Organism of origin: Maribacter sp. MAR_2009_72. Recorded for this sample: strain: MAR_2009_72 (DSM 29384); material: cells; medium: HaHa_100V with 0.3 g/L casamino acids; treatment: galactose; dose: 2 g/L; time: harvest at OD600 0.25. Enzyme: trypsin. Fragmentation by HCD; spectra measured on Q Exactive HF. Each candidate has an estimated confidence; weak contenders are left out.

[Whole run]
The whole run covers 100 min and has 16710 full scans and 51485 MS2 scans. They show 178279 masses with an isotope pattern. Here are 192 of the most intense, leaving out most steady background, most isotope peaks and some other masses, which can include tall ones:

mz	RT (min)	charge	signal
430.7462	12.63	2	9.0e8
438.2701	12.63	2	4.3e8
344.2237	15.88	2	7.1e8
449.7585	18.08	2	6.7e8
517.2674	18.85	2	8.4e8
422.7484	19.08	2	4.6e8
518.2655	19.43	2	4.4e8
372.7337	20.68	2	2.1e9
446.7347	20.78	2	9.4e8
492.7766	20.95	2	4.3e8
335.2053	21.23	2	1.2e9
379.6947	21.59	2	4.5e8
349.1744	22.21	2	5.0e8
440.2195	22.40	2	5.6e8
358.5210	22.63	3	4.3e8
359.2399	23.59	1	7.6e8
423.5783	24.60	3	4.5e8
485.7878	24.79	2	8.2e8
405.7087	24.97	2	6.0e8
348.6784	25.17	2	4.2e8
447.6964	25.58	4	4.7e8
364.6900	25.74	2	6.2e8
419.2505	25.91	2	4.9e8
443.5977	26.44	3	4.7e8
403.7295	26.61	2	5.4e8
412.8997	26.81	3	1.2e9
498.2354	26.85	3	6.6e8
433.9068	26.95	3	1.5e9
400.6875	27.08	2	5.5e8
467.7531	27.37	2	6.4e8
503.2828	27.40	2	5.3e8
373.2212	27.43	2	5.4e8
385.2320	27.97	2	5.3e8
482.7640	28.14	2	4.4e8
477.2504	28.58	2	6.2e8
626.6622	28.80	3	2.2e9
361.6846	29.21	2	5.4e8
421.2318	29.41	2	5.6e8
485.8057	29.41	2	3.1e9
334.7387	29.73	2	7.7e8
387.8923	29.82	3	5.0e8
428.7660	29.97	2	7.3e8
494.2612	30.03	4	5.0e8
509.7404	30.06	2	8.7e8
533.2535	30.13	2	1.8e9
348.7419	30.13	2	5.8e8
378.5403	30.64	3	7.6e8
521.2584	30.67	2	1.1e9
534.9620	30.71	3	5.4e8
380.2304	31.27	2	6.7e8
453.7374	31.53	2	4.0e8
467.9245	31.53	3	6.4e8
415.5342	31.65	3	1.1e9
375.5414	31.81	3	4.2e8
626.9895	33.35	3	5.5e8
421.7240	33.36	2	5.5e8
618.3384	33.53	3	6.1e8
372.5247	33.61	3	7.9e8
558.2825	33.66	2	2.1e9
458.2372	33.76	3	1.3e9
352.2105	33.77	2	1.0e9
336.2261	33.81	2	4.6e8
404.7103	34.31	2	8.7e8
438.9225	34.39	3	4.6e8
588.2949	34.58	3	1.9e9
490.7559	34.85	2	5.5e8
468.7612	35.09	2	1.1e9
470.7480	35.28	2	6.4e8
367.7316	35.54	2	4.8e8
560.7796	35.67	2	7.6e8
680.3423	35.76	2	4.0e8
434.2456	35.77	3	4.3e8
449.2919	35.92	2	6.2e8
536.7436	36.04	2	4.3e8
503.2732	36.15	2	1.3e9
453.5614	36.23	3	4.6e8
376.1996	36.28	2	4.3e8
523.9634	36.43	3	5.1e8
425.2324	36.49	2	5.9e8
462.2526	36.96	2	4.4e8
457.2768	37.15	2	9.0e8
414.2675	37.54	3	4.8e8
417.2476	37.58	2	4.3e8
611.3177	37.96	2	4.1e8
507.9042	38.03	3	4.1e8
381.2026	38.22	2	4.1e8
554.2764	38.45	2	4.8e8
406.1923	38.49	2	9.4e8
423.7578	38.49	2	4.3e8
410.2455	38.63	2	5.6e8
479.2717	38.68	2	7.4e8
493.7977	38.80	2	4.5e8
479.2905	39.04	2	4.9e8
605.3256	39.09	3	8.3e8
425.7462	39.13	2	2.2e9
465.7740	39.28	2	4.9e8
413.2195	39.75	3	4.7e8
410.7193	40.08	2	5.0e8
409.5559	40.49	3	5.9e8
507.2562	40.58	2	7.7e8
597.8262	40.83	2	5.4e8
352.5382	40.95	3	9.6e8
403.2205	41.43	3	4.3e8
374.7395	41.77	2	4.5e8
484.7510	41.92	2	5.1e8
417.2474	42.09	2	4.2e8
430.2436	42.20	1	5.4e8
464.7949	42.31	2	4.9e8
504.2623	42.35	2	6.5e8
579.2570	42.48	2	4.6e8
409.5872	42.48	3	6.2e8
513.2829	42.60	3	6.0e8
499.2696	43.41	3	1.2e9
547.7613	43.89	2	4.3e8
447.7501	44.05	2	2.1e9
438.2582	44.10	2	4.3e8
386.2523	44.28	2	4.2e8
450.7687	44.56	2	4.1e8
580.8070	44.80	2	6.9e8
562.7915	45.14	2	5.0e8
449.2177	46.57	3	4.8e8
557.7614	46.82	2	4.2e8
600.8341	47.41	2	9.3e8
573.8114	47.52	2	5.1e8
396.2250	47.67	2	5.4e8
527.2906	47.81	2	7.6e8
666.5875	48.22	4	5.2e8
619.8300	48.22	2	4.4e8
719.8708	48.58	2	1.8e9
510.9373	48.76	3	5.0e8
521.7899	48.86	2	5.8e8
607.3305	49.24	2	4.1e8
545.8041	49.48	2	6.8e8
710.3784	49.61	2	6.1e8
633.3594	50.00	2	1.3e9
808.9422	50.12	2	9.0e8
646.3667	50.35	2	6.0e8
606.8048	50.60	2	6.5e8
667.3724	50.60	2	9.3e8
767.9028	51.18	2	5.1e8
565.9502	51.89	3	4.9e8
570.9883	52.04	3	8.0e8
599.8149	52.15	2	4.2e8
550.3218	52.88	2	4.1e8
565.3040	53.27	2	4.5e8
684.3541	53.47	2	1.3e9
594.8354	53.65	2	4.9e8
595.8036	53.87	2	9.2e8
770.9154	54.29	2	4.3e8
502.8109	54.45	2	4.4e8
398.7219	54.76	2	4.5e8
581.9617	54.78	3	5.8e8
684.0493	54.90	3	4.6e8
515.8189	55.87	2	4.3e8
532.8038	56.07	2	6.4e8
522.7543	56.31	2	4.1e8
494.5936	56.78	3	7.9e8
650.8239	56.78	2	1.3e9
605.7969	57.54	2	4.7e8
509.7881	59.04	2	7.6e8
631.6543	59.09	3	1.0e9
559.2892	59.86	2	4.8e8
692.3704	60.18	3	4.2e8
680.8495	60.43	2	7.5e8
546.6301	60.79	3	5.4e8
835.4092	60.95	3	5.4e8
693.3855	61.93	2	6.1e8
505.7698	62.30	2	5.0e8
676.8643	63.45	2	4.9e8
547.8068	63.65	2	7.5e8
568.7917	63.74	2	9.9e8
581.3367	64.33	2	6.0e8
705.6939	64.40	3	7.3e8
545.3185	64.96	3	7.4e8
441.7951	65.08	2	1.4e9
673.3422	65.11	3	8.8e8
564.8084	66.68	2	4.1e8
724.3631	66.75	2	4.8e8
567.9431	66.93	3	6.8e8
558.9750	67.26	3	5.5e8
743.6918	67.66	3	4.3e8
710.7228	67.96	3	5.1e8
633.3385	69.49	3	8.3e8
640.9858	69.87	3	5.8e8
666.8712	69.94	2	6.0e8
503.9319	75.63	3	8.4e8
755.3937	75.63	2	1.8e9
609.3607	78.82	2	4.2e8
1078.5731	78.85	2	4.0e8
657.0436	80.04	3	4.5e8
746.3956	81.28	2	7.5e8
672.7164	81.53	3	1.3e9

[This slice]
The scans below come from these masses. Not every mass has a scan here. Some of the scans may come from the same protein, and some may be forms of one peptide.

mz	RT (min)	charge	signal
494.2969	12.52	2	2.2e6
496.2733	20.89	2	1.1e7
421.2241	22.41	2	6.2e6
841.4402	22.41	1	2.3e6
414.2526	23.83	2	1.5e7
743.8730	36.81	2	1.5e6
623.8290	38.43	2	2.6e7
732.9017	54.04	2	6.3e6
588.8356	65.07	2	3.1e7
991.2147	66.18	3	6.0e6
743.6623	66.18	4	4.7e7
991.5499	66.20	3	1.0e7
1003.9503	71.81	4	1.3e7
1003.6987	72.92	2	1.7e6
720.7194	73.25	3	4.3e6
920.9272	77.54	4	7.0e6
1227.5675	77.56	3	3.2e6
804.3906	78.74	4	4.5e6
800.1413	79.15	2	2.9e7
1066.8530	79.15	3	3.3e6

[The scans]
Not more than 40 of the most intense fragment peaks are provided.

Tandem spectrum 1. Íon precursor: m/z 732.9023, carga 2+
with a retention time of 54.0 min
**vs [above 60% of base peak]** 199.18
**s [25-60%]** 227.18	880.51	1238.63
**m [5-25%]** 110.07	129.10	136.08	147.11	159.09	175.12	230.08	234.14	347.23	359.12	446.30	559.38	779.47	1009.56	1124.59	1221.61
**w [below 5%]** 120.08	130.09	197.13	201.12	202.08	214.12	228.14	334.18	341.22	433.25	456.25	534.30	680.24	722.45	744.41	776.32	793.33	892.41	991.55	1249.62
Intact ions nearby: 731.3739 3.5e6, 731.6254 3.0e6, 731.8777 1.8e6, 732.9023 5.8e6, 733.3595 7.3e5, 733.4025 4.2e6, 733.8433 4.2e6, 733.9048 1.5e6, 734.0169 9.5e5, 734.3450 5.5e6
Best candidate: LINDETGYIVLSK [0.99]
Matched peaks:
y1-H2O+ 129.10
y1-NH3+ 130.09
Imm-Y 136.08
y1+ 147.11
a2+ 199.18
int(LS) 201.12
int(ND-CO) 202.08
b2+ 227.18
int(IN) 228.14
int(ND) 230.08
y2+ 234.14
int(GYI) 334.18
b3+ 341.22
y3+ 347.23
int(NDE) 359.12
int(GYIV) 433.25
y4+ 446.30
b4+ 456.25
y5+ 559.38
y6+ 722.45
y7+ 779.47
y8+ 880.51
y9-H2O+ 991.55
y9+ 1009.56
y10+ 1124.59
y11-NH3+ 1221.61
y11+ 1238.63

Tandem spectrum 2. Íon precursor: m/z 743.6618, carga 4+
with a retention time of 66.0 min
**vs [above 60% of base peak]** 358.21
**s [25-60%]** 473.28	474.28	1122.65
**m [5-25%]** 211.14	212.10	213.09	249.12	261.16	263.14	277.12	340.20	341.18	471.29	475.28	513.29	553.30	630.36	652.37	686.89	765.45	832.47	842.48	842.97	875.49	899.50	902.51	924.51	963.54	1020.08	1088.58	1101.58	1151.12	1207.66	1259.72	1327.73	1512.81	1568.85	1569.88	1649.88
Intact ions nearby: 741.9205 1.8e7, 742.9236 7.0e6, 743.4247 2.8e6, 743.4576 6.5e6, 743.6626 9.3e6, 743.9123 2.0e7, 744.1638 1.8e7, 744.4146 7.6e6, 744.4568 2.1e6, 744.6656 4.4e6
Best candidate: SIFEANTGILKNPDVIHPDQVLVIPNK [0.99]
Matched peaks:
int(IP) 211.14
int(NP) 212.10
int(PD) 213.09
int(FE-CO) 249.12
y2+ 261.16
int(FE) 277.12
y3-H2O+ 340.20
y3-NH3+ 341.18
y3+ 358.21
y4+ 471.29
y9++ 513.29
int(PDQVL) 553.30
y11++ 630.36
int(PDQVLV) 652.37
y23+++ 832.47
y15++ 842.48
y24+++ 875.49
y16++ 899.50
y25+++ 924.51
y17++ 963.54
y18++ 1020.08
y10+ 1122.65
y11+ 1259.72
y14-H2O+ 1568.85
y14-NH3+ 1569.88

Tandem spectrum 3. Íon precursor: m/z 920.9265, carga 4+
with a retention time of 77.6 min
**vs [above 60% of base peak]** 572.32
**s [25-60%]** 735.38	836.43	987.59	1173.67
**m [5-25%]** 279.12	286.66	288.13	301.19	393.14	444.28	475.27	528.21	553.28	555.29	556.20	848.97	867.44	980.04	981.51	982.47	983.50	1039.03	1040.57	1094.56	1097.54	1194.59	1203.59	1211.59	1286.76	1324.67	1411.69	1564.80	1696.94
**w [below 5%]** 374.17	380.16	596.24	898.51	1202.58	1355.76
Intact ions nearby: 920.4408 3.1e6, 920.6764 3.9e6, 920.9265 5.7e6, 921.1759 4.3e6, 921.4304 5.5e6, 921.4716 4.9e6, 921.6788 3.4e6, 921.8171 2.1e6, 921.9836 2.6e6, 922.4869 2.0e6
Best candidate: MFTTDMNSAFENDVISNTHLSNLNFTYPSVNR isolated at M+1 [0.55] or MFTTDMNSAFEN[Deamidated]DVISNTHLSNLNFTYPSVNR [0.30]
Deamidation and a 13C precursor both add about 1 Da.
Matched peaks for the first candidate:
b2+ 279.12
y5++ 286.66
b3+ 380.16
y4+ 475.27
y5-NH3+ 555.29
y5+ 572.32
b5+ 596.24
y6+ 735.38
y7+ 836.43
y8+ 983.50
y18++ 1039.03
y9+ 1097.54
y21-NH3++ 1194.59
y11+ 1324.67
y12+ 1411.69

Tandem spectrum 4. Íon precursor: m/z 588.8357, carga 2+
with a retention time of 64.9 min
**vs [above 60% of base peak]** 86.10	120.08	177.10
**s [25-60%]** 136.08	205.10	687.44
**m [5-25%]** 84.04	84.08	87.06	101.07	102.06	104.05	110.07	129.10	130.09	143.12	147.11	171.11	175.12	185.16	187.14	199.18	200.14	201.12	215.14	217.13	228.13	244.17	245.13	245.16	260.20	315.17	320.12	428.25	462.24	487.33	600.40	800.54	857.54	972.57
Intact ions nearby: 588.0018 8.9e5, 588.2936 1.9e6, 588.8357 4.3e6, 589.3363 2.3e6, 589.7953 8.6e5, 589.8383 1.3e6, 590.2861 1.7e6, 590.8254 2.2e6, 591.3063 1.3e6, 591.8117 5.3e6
Best candidate: GFDGLSINLIK [0.99]
Matched peaks:
Imm-K-NH3 84.08
Imm-L/I 86.10
Imm-N 87.06
Imm-F 120.08
y1-H2O+ 129.10
y1-NH3+ 130.09
int(GL-CO) 143.12
y1+ 147.11
int(GL) 171.11
a2+ 177.10
int(IN-CO) 200.14
int(LS) 201.12
b2+ 205.10
int(IN) 228.13
y2+ 260.20
int(SIN) 315.17
b3+ 320.12
int(LSIN) 428.25
y4+ 487.33
y5+ 600.40
y6+ 687.44
y7+ 800.54
y8+ 857.54
y9+ 972.57

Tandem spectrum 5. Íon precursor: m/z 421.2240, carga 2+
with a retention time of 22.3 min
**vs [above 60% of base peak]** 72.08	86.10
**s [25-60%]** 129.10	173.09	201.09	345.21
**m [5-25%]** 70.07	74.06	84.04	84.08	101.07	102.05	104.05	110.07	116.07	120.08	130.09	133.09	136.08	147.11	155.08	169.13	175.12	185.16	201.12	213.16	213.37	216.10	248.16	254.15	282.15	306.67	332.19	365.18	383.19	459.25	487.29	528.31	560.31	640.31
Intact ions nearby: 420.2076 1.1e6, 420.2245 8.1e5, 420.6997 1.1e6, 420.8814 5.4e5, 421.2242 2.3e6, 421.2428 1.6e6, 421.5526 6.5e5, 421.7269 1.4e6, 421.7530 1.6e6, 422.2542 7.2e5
Best candidate: [Gln->pyro-Glu]-QAVTNPTK [0.99]
Matched peaks:
Imm-P 70.07
Imm-V 72.08
Imm-T 74.06
a1+ 84.04
Imm-K-NH3 84.08
Imm-Q 101.07
y1-H2O+ 129.10
y1-NH3+ 130.09
y1+ 147.11
a2+ 155.08
int(VT) 201.12
int(TN) 216.10
y2+ 248.16
a3+ 254.15
b3+ 282.15
y3+ 345.21
b4-H2O+ 365.18
b4+ 383.19
y4+ 459.25
y5+ 560.31

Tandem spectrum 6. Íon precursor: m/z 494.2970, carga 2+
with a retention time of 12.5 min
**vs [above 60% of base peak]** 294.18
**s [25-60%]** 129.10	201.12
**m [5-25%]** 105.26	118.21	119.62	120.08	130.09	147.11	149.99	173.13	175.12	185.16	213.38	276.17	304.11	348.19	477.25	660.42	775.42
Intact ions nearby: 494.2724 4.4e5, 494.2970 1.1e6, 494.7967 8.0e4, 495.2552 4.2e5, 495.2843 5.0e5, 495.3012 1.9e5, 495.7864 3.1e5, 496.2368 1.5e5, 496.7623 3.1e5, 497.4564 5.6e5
Best candidate: no peptide assigned

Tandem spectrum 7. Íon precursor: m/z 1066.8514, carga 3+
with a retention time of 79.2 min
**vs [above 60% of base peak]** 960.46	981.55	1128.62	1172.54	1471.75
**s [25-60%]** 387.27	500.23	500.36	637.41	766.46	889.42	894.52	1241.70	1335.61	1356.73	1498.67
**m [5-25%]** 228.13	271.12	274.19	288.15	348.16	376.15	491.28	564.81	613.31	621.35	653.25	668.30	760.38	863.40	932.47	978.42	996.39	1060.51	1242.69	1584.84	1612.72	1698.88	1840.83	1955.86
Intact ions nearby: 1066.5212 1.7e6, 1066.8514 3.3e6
Best candidate: MRPDLFEAPDYYNLDDLFSQEHLLVR isolated at M+2 [0.99]
Matched peaks:
int(NL) 228.13
b2-NH3+ 271.12
y2+ 274.19
b2+ 288.15
int(FEA) 348.16
int(PDY) 376.15
y3+ 387.27
y8++ 491.28
b4+ 500.23
y4+ 500.36
y9++ 564.81
b5+ 613.31
y10++ 621.35
y5+ 637.41
int(PDYYN) 653.25
b11++ 668.30
b6+ 760.38
y6+ 766.46
b14++ 863.40
b7+ 889.42
y7+ 894.52
a8+ 932.47
b8+ 960.46
y8+ 981.55
p-NH3+++ 1060.51
y9+ 1128.62
b10+ 1172.54
y10+ 1241.70
b11+ 1335.61
y11+ 1356.73
y12+ 1471.75
b12+ 1498.67
y13+ 1584.84
b13+ 1612.72
y14+ 1698.88
b15+ 1840.83
b16+ 1955.86

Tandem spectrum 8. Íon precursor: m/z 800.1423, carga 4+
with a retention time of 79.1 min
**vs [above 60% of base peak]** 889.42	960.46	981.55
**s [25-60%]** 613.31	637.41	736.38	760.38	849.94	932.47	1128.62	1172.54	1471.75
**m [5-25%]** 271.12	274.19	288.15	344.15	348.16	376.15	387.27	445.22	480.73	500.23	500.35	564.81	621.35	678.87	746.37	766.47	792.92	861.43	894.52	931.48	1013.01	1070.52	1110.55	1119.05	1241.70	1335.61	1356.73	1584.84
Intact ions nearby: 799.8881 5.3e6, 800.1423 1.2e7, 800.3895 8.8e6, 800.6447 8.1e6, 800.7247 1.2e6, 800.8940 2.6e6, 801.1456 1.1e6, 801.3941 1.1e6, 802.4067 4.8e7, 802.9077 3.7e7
Best candidate: MRPDLFEAPDYYNLDDLFSQEHLLVR isolated at M+1 [0.99]
Matched peaks:
b2-NH3+ 271.12
y2+ 274.19
b2+ 288.15
int(LDD) 344.15
int(FEA) 348.16
int(PDY) 376.15
y3+ 387.27
b7++ 445.22
b8++ 480.73
b4+ 500.23
y4+ 500.35
y9++ 564.81
b5+ 613.31
y10++ 621.35
y5+ 637.41
y11++ 678.87
y12++ 736.38
y18+++ 746.37
b6+ 760.38
y13++ 792.92
y14++ 849.94
a7+ 861.43
b7+ 889.42
y7+ 894.52
y15++ 931.48
a8+ 932.47
b8+ 960.46
y8+ 981.55
y16++ 1013.01
y17++ 1070.52
y18++ 1119.05
y9+ 1128.62
b10+ 1172.54
y10+ 1241.70
b11+ 1335.61
y11+ 1356.73
y12+ 1471.75
y13+ 1584.84

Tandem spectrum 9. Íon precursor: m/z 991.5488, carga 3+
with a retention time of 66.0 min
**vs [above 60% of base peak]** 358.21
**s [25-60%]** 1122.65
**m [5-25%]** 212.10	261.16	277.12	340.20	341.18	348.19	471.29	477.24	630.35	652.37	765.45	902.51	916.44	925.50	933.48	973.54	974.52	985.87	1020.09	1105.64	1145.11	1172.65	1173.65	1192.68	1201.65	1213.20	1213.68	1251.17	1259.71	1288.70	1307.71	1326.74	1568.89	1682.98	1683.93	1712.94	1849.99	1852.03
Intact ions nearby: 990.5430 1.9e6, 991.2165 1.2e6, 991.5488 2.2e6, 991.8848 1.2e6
Best candidate: SIFEANTGILKNPDVIHPDQVLVIPNK isolated at M+1 [0.90]
Matched peaks:
int(NP) 212.10
y2+ 261.16
int(FE) 277.12
y3-H2O+ 340.20
y3-NH3+ 341.18
b3+ 348.19
y3+ 358.21
y4+ 471.29
b4+ 477.24
y11++ 630.35
int(PDQVLV) 652.37
b9-NH3+ 916.44
b17++ 925.50
b9+ 933.48
y18++ 1020.09
y10-NH3+ 1105.64
y10+ 1122.65
b21++ 1145.11
b22++ 1201.65
b23++ 1251.17
y11+ 1259.71
b12+ 1288.70
b24++ 1307.71
y14-H2O+ 1568.89
y15+ 1683.93
b16+ 1712.94
b17+ 1849.99

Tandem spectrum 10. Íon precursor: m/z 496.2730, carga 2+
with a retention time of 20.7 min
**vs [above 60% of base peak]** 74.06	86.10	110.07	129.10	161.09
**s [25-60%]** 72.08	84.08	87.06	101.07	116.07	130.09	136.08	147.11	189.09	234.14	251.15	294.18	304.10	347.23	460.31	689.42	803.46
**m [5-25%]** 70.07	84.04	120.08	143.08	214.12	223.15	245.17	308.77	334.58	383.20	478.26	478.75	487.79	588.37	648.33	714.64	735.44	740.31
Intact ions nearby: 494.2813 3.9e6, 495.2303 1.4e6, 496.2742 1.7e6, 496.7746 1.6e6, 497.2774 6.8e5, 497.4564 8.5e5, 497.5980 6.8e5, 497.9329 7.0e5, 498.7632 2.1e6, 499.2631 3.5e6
Best candidate: TSNTQLLSK [0.99]
Matched peaks:
a1+ 74.06
Imm-Q-NH3 84.04
Imm-K-NH3 84.08
Imm-L/I 86.10
Imm-N 87.06
Imm-Q 101.07
y1-H2O+ 129.10
y1-NH3+ 130.09
y1+ 147.11
a2+ 161.09
b2+ 189.09
y2+ 234.14
y3+ 347.23
y4+ 460.31
y5+ 588.37
y6+ 689.42
y7+ 803.46

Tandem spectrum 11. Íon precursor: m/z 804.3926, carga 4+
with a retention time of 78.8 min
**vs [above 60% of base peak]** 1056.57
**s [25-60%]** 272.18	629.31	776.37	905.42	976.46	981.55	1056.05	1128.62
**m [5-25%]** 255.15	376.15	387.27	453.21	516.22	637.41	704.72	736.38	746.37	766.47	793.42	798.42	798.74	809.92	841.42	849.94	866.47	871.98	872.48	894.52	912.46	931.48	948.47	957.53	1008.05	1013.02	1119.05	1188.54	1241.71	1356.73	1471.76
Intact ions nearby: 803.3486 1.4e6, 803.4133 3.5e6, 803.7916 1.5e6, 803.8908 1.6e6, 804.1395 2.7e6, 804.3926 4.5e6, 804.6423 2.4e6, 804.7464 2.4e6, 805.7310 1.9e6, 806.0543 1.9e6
Best candidate: M[Oxidation]RPDLFEAPDYYNLDDLFSQEHLLVR isolated at M+2 [0.99]
Matched peaks:
int(PDY) 376.15
y3+ 387.27
b7++ 453.21
b4+ 516.22
b5+ 629.31
y5+ 637.41
y12++ 736.38
y18+++ 746.37
b6+ 776.37
y14-NH3++ 841.42
y14++ 849.94
y7+ 894.52
b7+ 905.42
b8-CH4SO+ 912.46
y15++ 931.48
b8+ 976.46
y8+ 981.55
y16++ 1013.02
y18++ 1119.05
y9+ 1128.62
b10+ 1188.54
y10+ 1241.71
y11+ 1356.73
y12+ 1471.76

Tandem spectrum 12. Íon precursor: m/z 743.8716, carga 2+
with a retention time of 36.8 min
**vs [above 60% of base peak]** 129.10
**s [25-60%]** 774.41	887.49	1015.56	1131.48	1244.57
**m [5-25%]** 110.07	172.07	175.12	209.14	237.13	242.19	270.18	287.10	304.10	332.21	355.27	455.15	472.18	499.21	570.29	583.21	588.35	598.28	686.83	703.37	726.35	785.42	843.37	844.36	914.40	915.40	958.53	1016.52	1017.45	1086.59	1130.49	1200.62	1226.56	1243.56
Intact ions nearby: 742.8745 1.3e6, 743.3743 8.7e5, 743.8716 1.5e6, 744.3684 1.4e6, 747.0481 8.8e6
Best candidate: NGDNAGALADVNTVR [0.90]
Matched peaks:
b2+ 172.07
y1+ 175.12
b3+ 287.10
b5-NH3+ 455.15
b5+ 472.18
b7-NH3+ 583.21
y5+ 588.35
y14++ 686.83
y6+ 703.37
y7+ 774.41
y8+ 887.49
y9+ 958.53
y10+ 1015.56
y11+ 1086.59
y12+ 1200.62

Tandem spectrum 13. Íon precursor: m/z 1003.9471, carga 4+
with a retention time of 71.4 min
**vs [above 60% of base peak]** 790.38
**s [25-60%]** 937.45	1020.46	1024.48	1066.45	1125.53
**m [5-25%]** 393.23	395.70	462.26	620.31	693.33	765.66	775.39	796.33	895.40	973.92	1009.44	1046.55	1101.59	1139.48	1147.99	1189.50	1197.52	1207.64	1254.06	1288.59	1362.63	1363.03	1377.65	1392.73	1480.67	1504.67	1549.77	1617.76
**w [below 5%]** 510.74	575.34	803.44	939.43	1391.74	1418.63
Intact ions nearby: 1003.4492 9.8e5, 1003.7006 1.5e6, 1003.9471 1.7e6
Best candidate: AANSEHWVKEYDSDENAANYVISEYTSFPNADFAR isolated at M+2 [0.90]
Matched peaks:
y3+ 393.23
y7++ 395.70
y6+ 693.33
b20+++ 765.66
y7+ 790.38
b7+ 796.33
b8+ 895.40
y8+ 937.45
b17++ 973.92
b18++ 1009.44
y9+ 1024.48
b19++ 1066.45
y10+ 1125.53
b20-NH3++ 1139.48
b20++ 1147.99
b21++ 1197.52
b22++ 1254.06
y11+ 1288.59
y13+ 1504.67
y14+ 1617.76

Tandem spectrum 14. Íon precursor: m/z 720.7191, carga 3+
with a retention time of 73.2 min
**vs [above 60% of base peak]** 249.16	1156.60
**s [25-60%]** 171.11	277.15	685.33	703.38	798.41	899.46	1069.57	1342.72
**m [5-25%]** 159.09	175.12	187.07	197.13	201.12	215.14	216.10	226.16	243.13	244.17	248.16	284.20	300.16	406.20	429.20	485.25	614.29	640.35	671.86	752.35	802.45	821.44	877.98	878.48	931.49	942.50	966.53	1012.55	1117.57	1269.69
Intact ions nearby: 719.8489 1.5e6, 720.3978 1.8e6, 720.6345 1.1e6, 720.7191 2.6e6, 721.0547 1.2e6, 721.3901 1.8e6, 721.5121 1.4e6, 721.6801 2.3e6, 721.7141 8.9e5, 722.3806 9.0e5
Best candidate: YLELGELPKWEVPNMLTK [0.99]
Matched peaks:
Imm-W 159.09
int(GE) 187.07
int(VP) 197.13
int(LT) 215.14
int(PK) 226.16
int(LE) 243.13
y2+ 248.16
a2+ 249.16
b2+ 277.15
int(ELG) 300.16
b3+ 406.20
int(ELGE) 429.20
int(PKWEV) 640.35
y11++ 671.86
y6+ 703.38
y7+ 802.45
y14++ 821.44
y15++ 877.98
y15++ isotope 878.48
y8+ 931.49
y16++ 942.50
y9+ 1117.57
y11+ 1342.72
Probably mixed in: VALSGLTIAEYFR, charge 2, m/z 720.40; its peaks: b2+ 171.11, y1+ 175.12, b3+ 284.20, y3+ 485.25, y5+ 685.33, y6+ 798.41, y7+ 899.46, y8+ 1012.55, y9+ 1069.57, y10+ 1156.60, y11+ 1269.69

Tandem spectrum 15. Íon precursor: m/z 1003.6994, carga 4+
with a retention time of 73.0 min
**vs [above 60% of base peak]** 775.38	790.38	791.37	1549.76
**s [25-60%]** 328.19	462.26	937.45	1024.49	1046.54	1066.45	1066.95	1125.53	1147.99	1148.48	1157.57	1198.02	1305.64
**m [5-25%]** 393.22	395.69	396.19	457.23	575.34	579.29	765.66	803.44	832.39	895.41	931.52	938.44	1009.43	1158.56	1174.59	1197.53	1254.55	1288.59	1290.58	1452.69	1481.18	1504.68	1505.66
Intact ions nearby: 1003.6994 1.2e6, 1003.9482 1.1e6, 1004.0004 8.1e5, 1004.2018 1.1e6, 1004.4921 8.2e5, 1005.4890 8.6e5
Best candidate: AANSEHWVKEYDSDENAAN[Deamidated]YVISEYTSFPNADFAR [0.45] or AANSEHWVKEYDSDENAANYVISEYTSFPNADFAR isolated at M+1 [0.35] or AANSEHWVKEYDSDEN[Deamidated]AANYVISEYTSFPNADFAR [0.10]
Deamidation and a 13C precursor both add about 1 Da.
Matched peaks for the first candidate:
y3+ 393.22
y7++ 395.69
y5+ 579.29
y7+ 790.38
b8+ 895.41
y8+ 937.45
b18++ 1009.43
y9+ 1024.49
b19++ 1066.95
y10+ 1125.53
b20++ 1148.48
b21++ 1198.02
b22++ 1254.55
y11+ 1288.59
y33+++ 1290.58
y13+ 1504.68

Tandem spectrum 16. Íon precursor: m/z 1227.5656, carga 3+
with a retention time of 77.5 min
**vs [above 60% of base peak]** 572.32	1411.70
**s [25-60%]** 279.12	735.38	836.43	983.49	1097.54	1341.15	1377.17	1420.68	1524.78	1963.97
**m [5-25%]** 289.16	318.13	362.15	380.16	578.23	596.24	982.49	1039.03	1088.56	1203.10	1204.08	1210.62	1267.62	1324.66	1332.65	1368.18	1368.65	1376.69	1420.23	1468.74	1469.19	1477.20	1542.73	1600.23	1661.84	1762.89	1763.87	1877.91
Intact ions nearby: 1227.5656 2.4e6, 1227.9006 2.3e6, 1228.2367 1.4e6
Best candidate: MFTTDMNSAFENDVISNTHLSNLNFTYPSVNR isolated at M+1 [0.99]
Matched peaks:
b2+ 279.12
y2+ 289.16
int(TTD) 318.13
b3-H2O+ 362.15
b3+ 380.16
y5+ 572.32
b5-H2O+ 578.23
b5+ 596.24
y6+ 735.38
y7+ 836.43
y17++ 982.49
y8+ 983.49
y18++ 1039.03
y19++ 1088.56
y9+ 1097.54
y21++ 1203.10
y10+ 1210.62
y22++ 1267.62
y11+ 1324.66
y23-NH3++ 1332.65
y23++ 1341.15
y24++ 1376.69
y12+ 1411.70
y26++ 1477.20
y13+ 1524.78
y27++ 1542.73
y28++ 1600.23
y14+ 1661.84
y15+ 1762.89
y17+ 1963.97

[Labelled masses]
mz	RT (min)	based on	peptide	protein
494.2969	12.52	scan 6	not assigned	-
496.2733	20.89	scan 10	TSNTQLLSK	-
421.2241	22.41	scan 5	[Gln->pyro-Glu]-QAVTNPTK	-
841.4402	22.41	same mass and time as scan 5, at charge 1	[Gln->pyro-Glu]-QAVTNPTK	-
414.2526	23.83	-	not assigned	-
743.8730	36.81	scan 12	NGDNAGALADVNTVR	-
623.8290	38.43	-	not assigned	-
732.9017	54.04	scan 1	LINDETGYIVLSK	-
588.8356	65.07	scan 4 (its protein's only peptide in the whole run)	GFDGLSINLIK	Auto-transporter adhesin, head GIN domain (A0ABY0UXF4) (rests on one peptide)
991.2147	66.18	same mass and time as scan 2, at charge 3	SIFEANTGILKNPDVIHPDQVLVIPNK	-
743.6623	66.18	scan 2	SIFEANTGILKNPDVIHPDQVLVIPNK	-
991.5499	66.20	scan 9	SIFEANTGILKNPDVIHPDQVLVIPNK isolated at M+1	-
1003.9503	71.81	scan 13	AANSEHWVKEYDSDENAANYVISEYTSFPNADFAR isolated at M+2	-
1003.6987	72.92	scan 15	AANSEHWVKEYDSDENAAN[Deamidated]YVISEYTSFPNADFAR (uncertain)	-
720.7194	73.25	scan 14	YLELGELPKWEVPNMLTK	-
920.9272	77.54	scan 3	MFTTDMNSAFENDVISNTHLSNLNFTYPSVNR isolated at M+1 (uncertain)	-
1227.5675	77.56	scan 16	MFTTDMNSAFENDVISNTHLSNLNFTYPSVNR isolated at M+1	-
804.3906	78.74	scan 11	M[Oxidation]RPDLFEAPDYYNLDDLFSQEHLLVR isolated at M+2	-
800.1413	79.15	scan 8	MRPDLFEAPDYYNLDDLFSQEHLLVR isolated at M+1	-
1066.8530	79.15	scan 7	MRPDLFEAPDYYNLDDLFSQEHLLVR isolated at M+2	-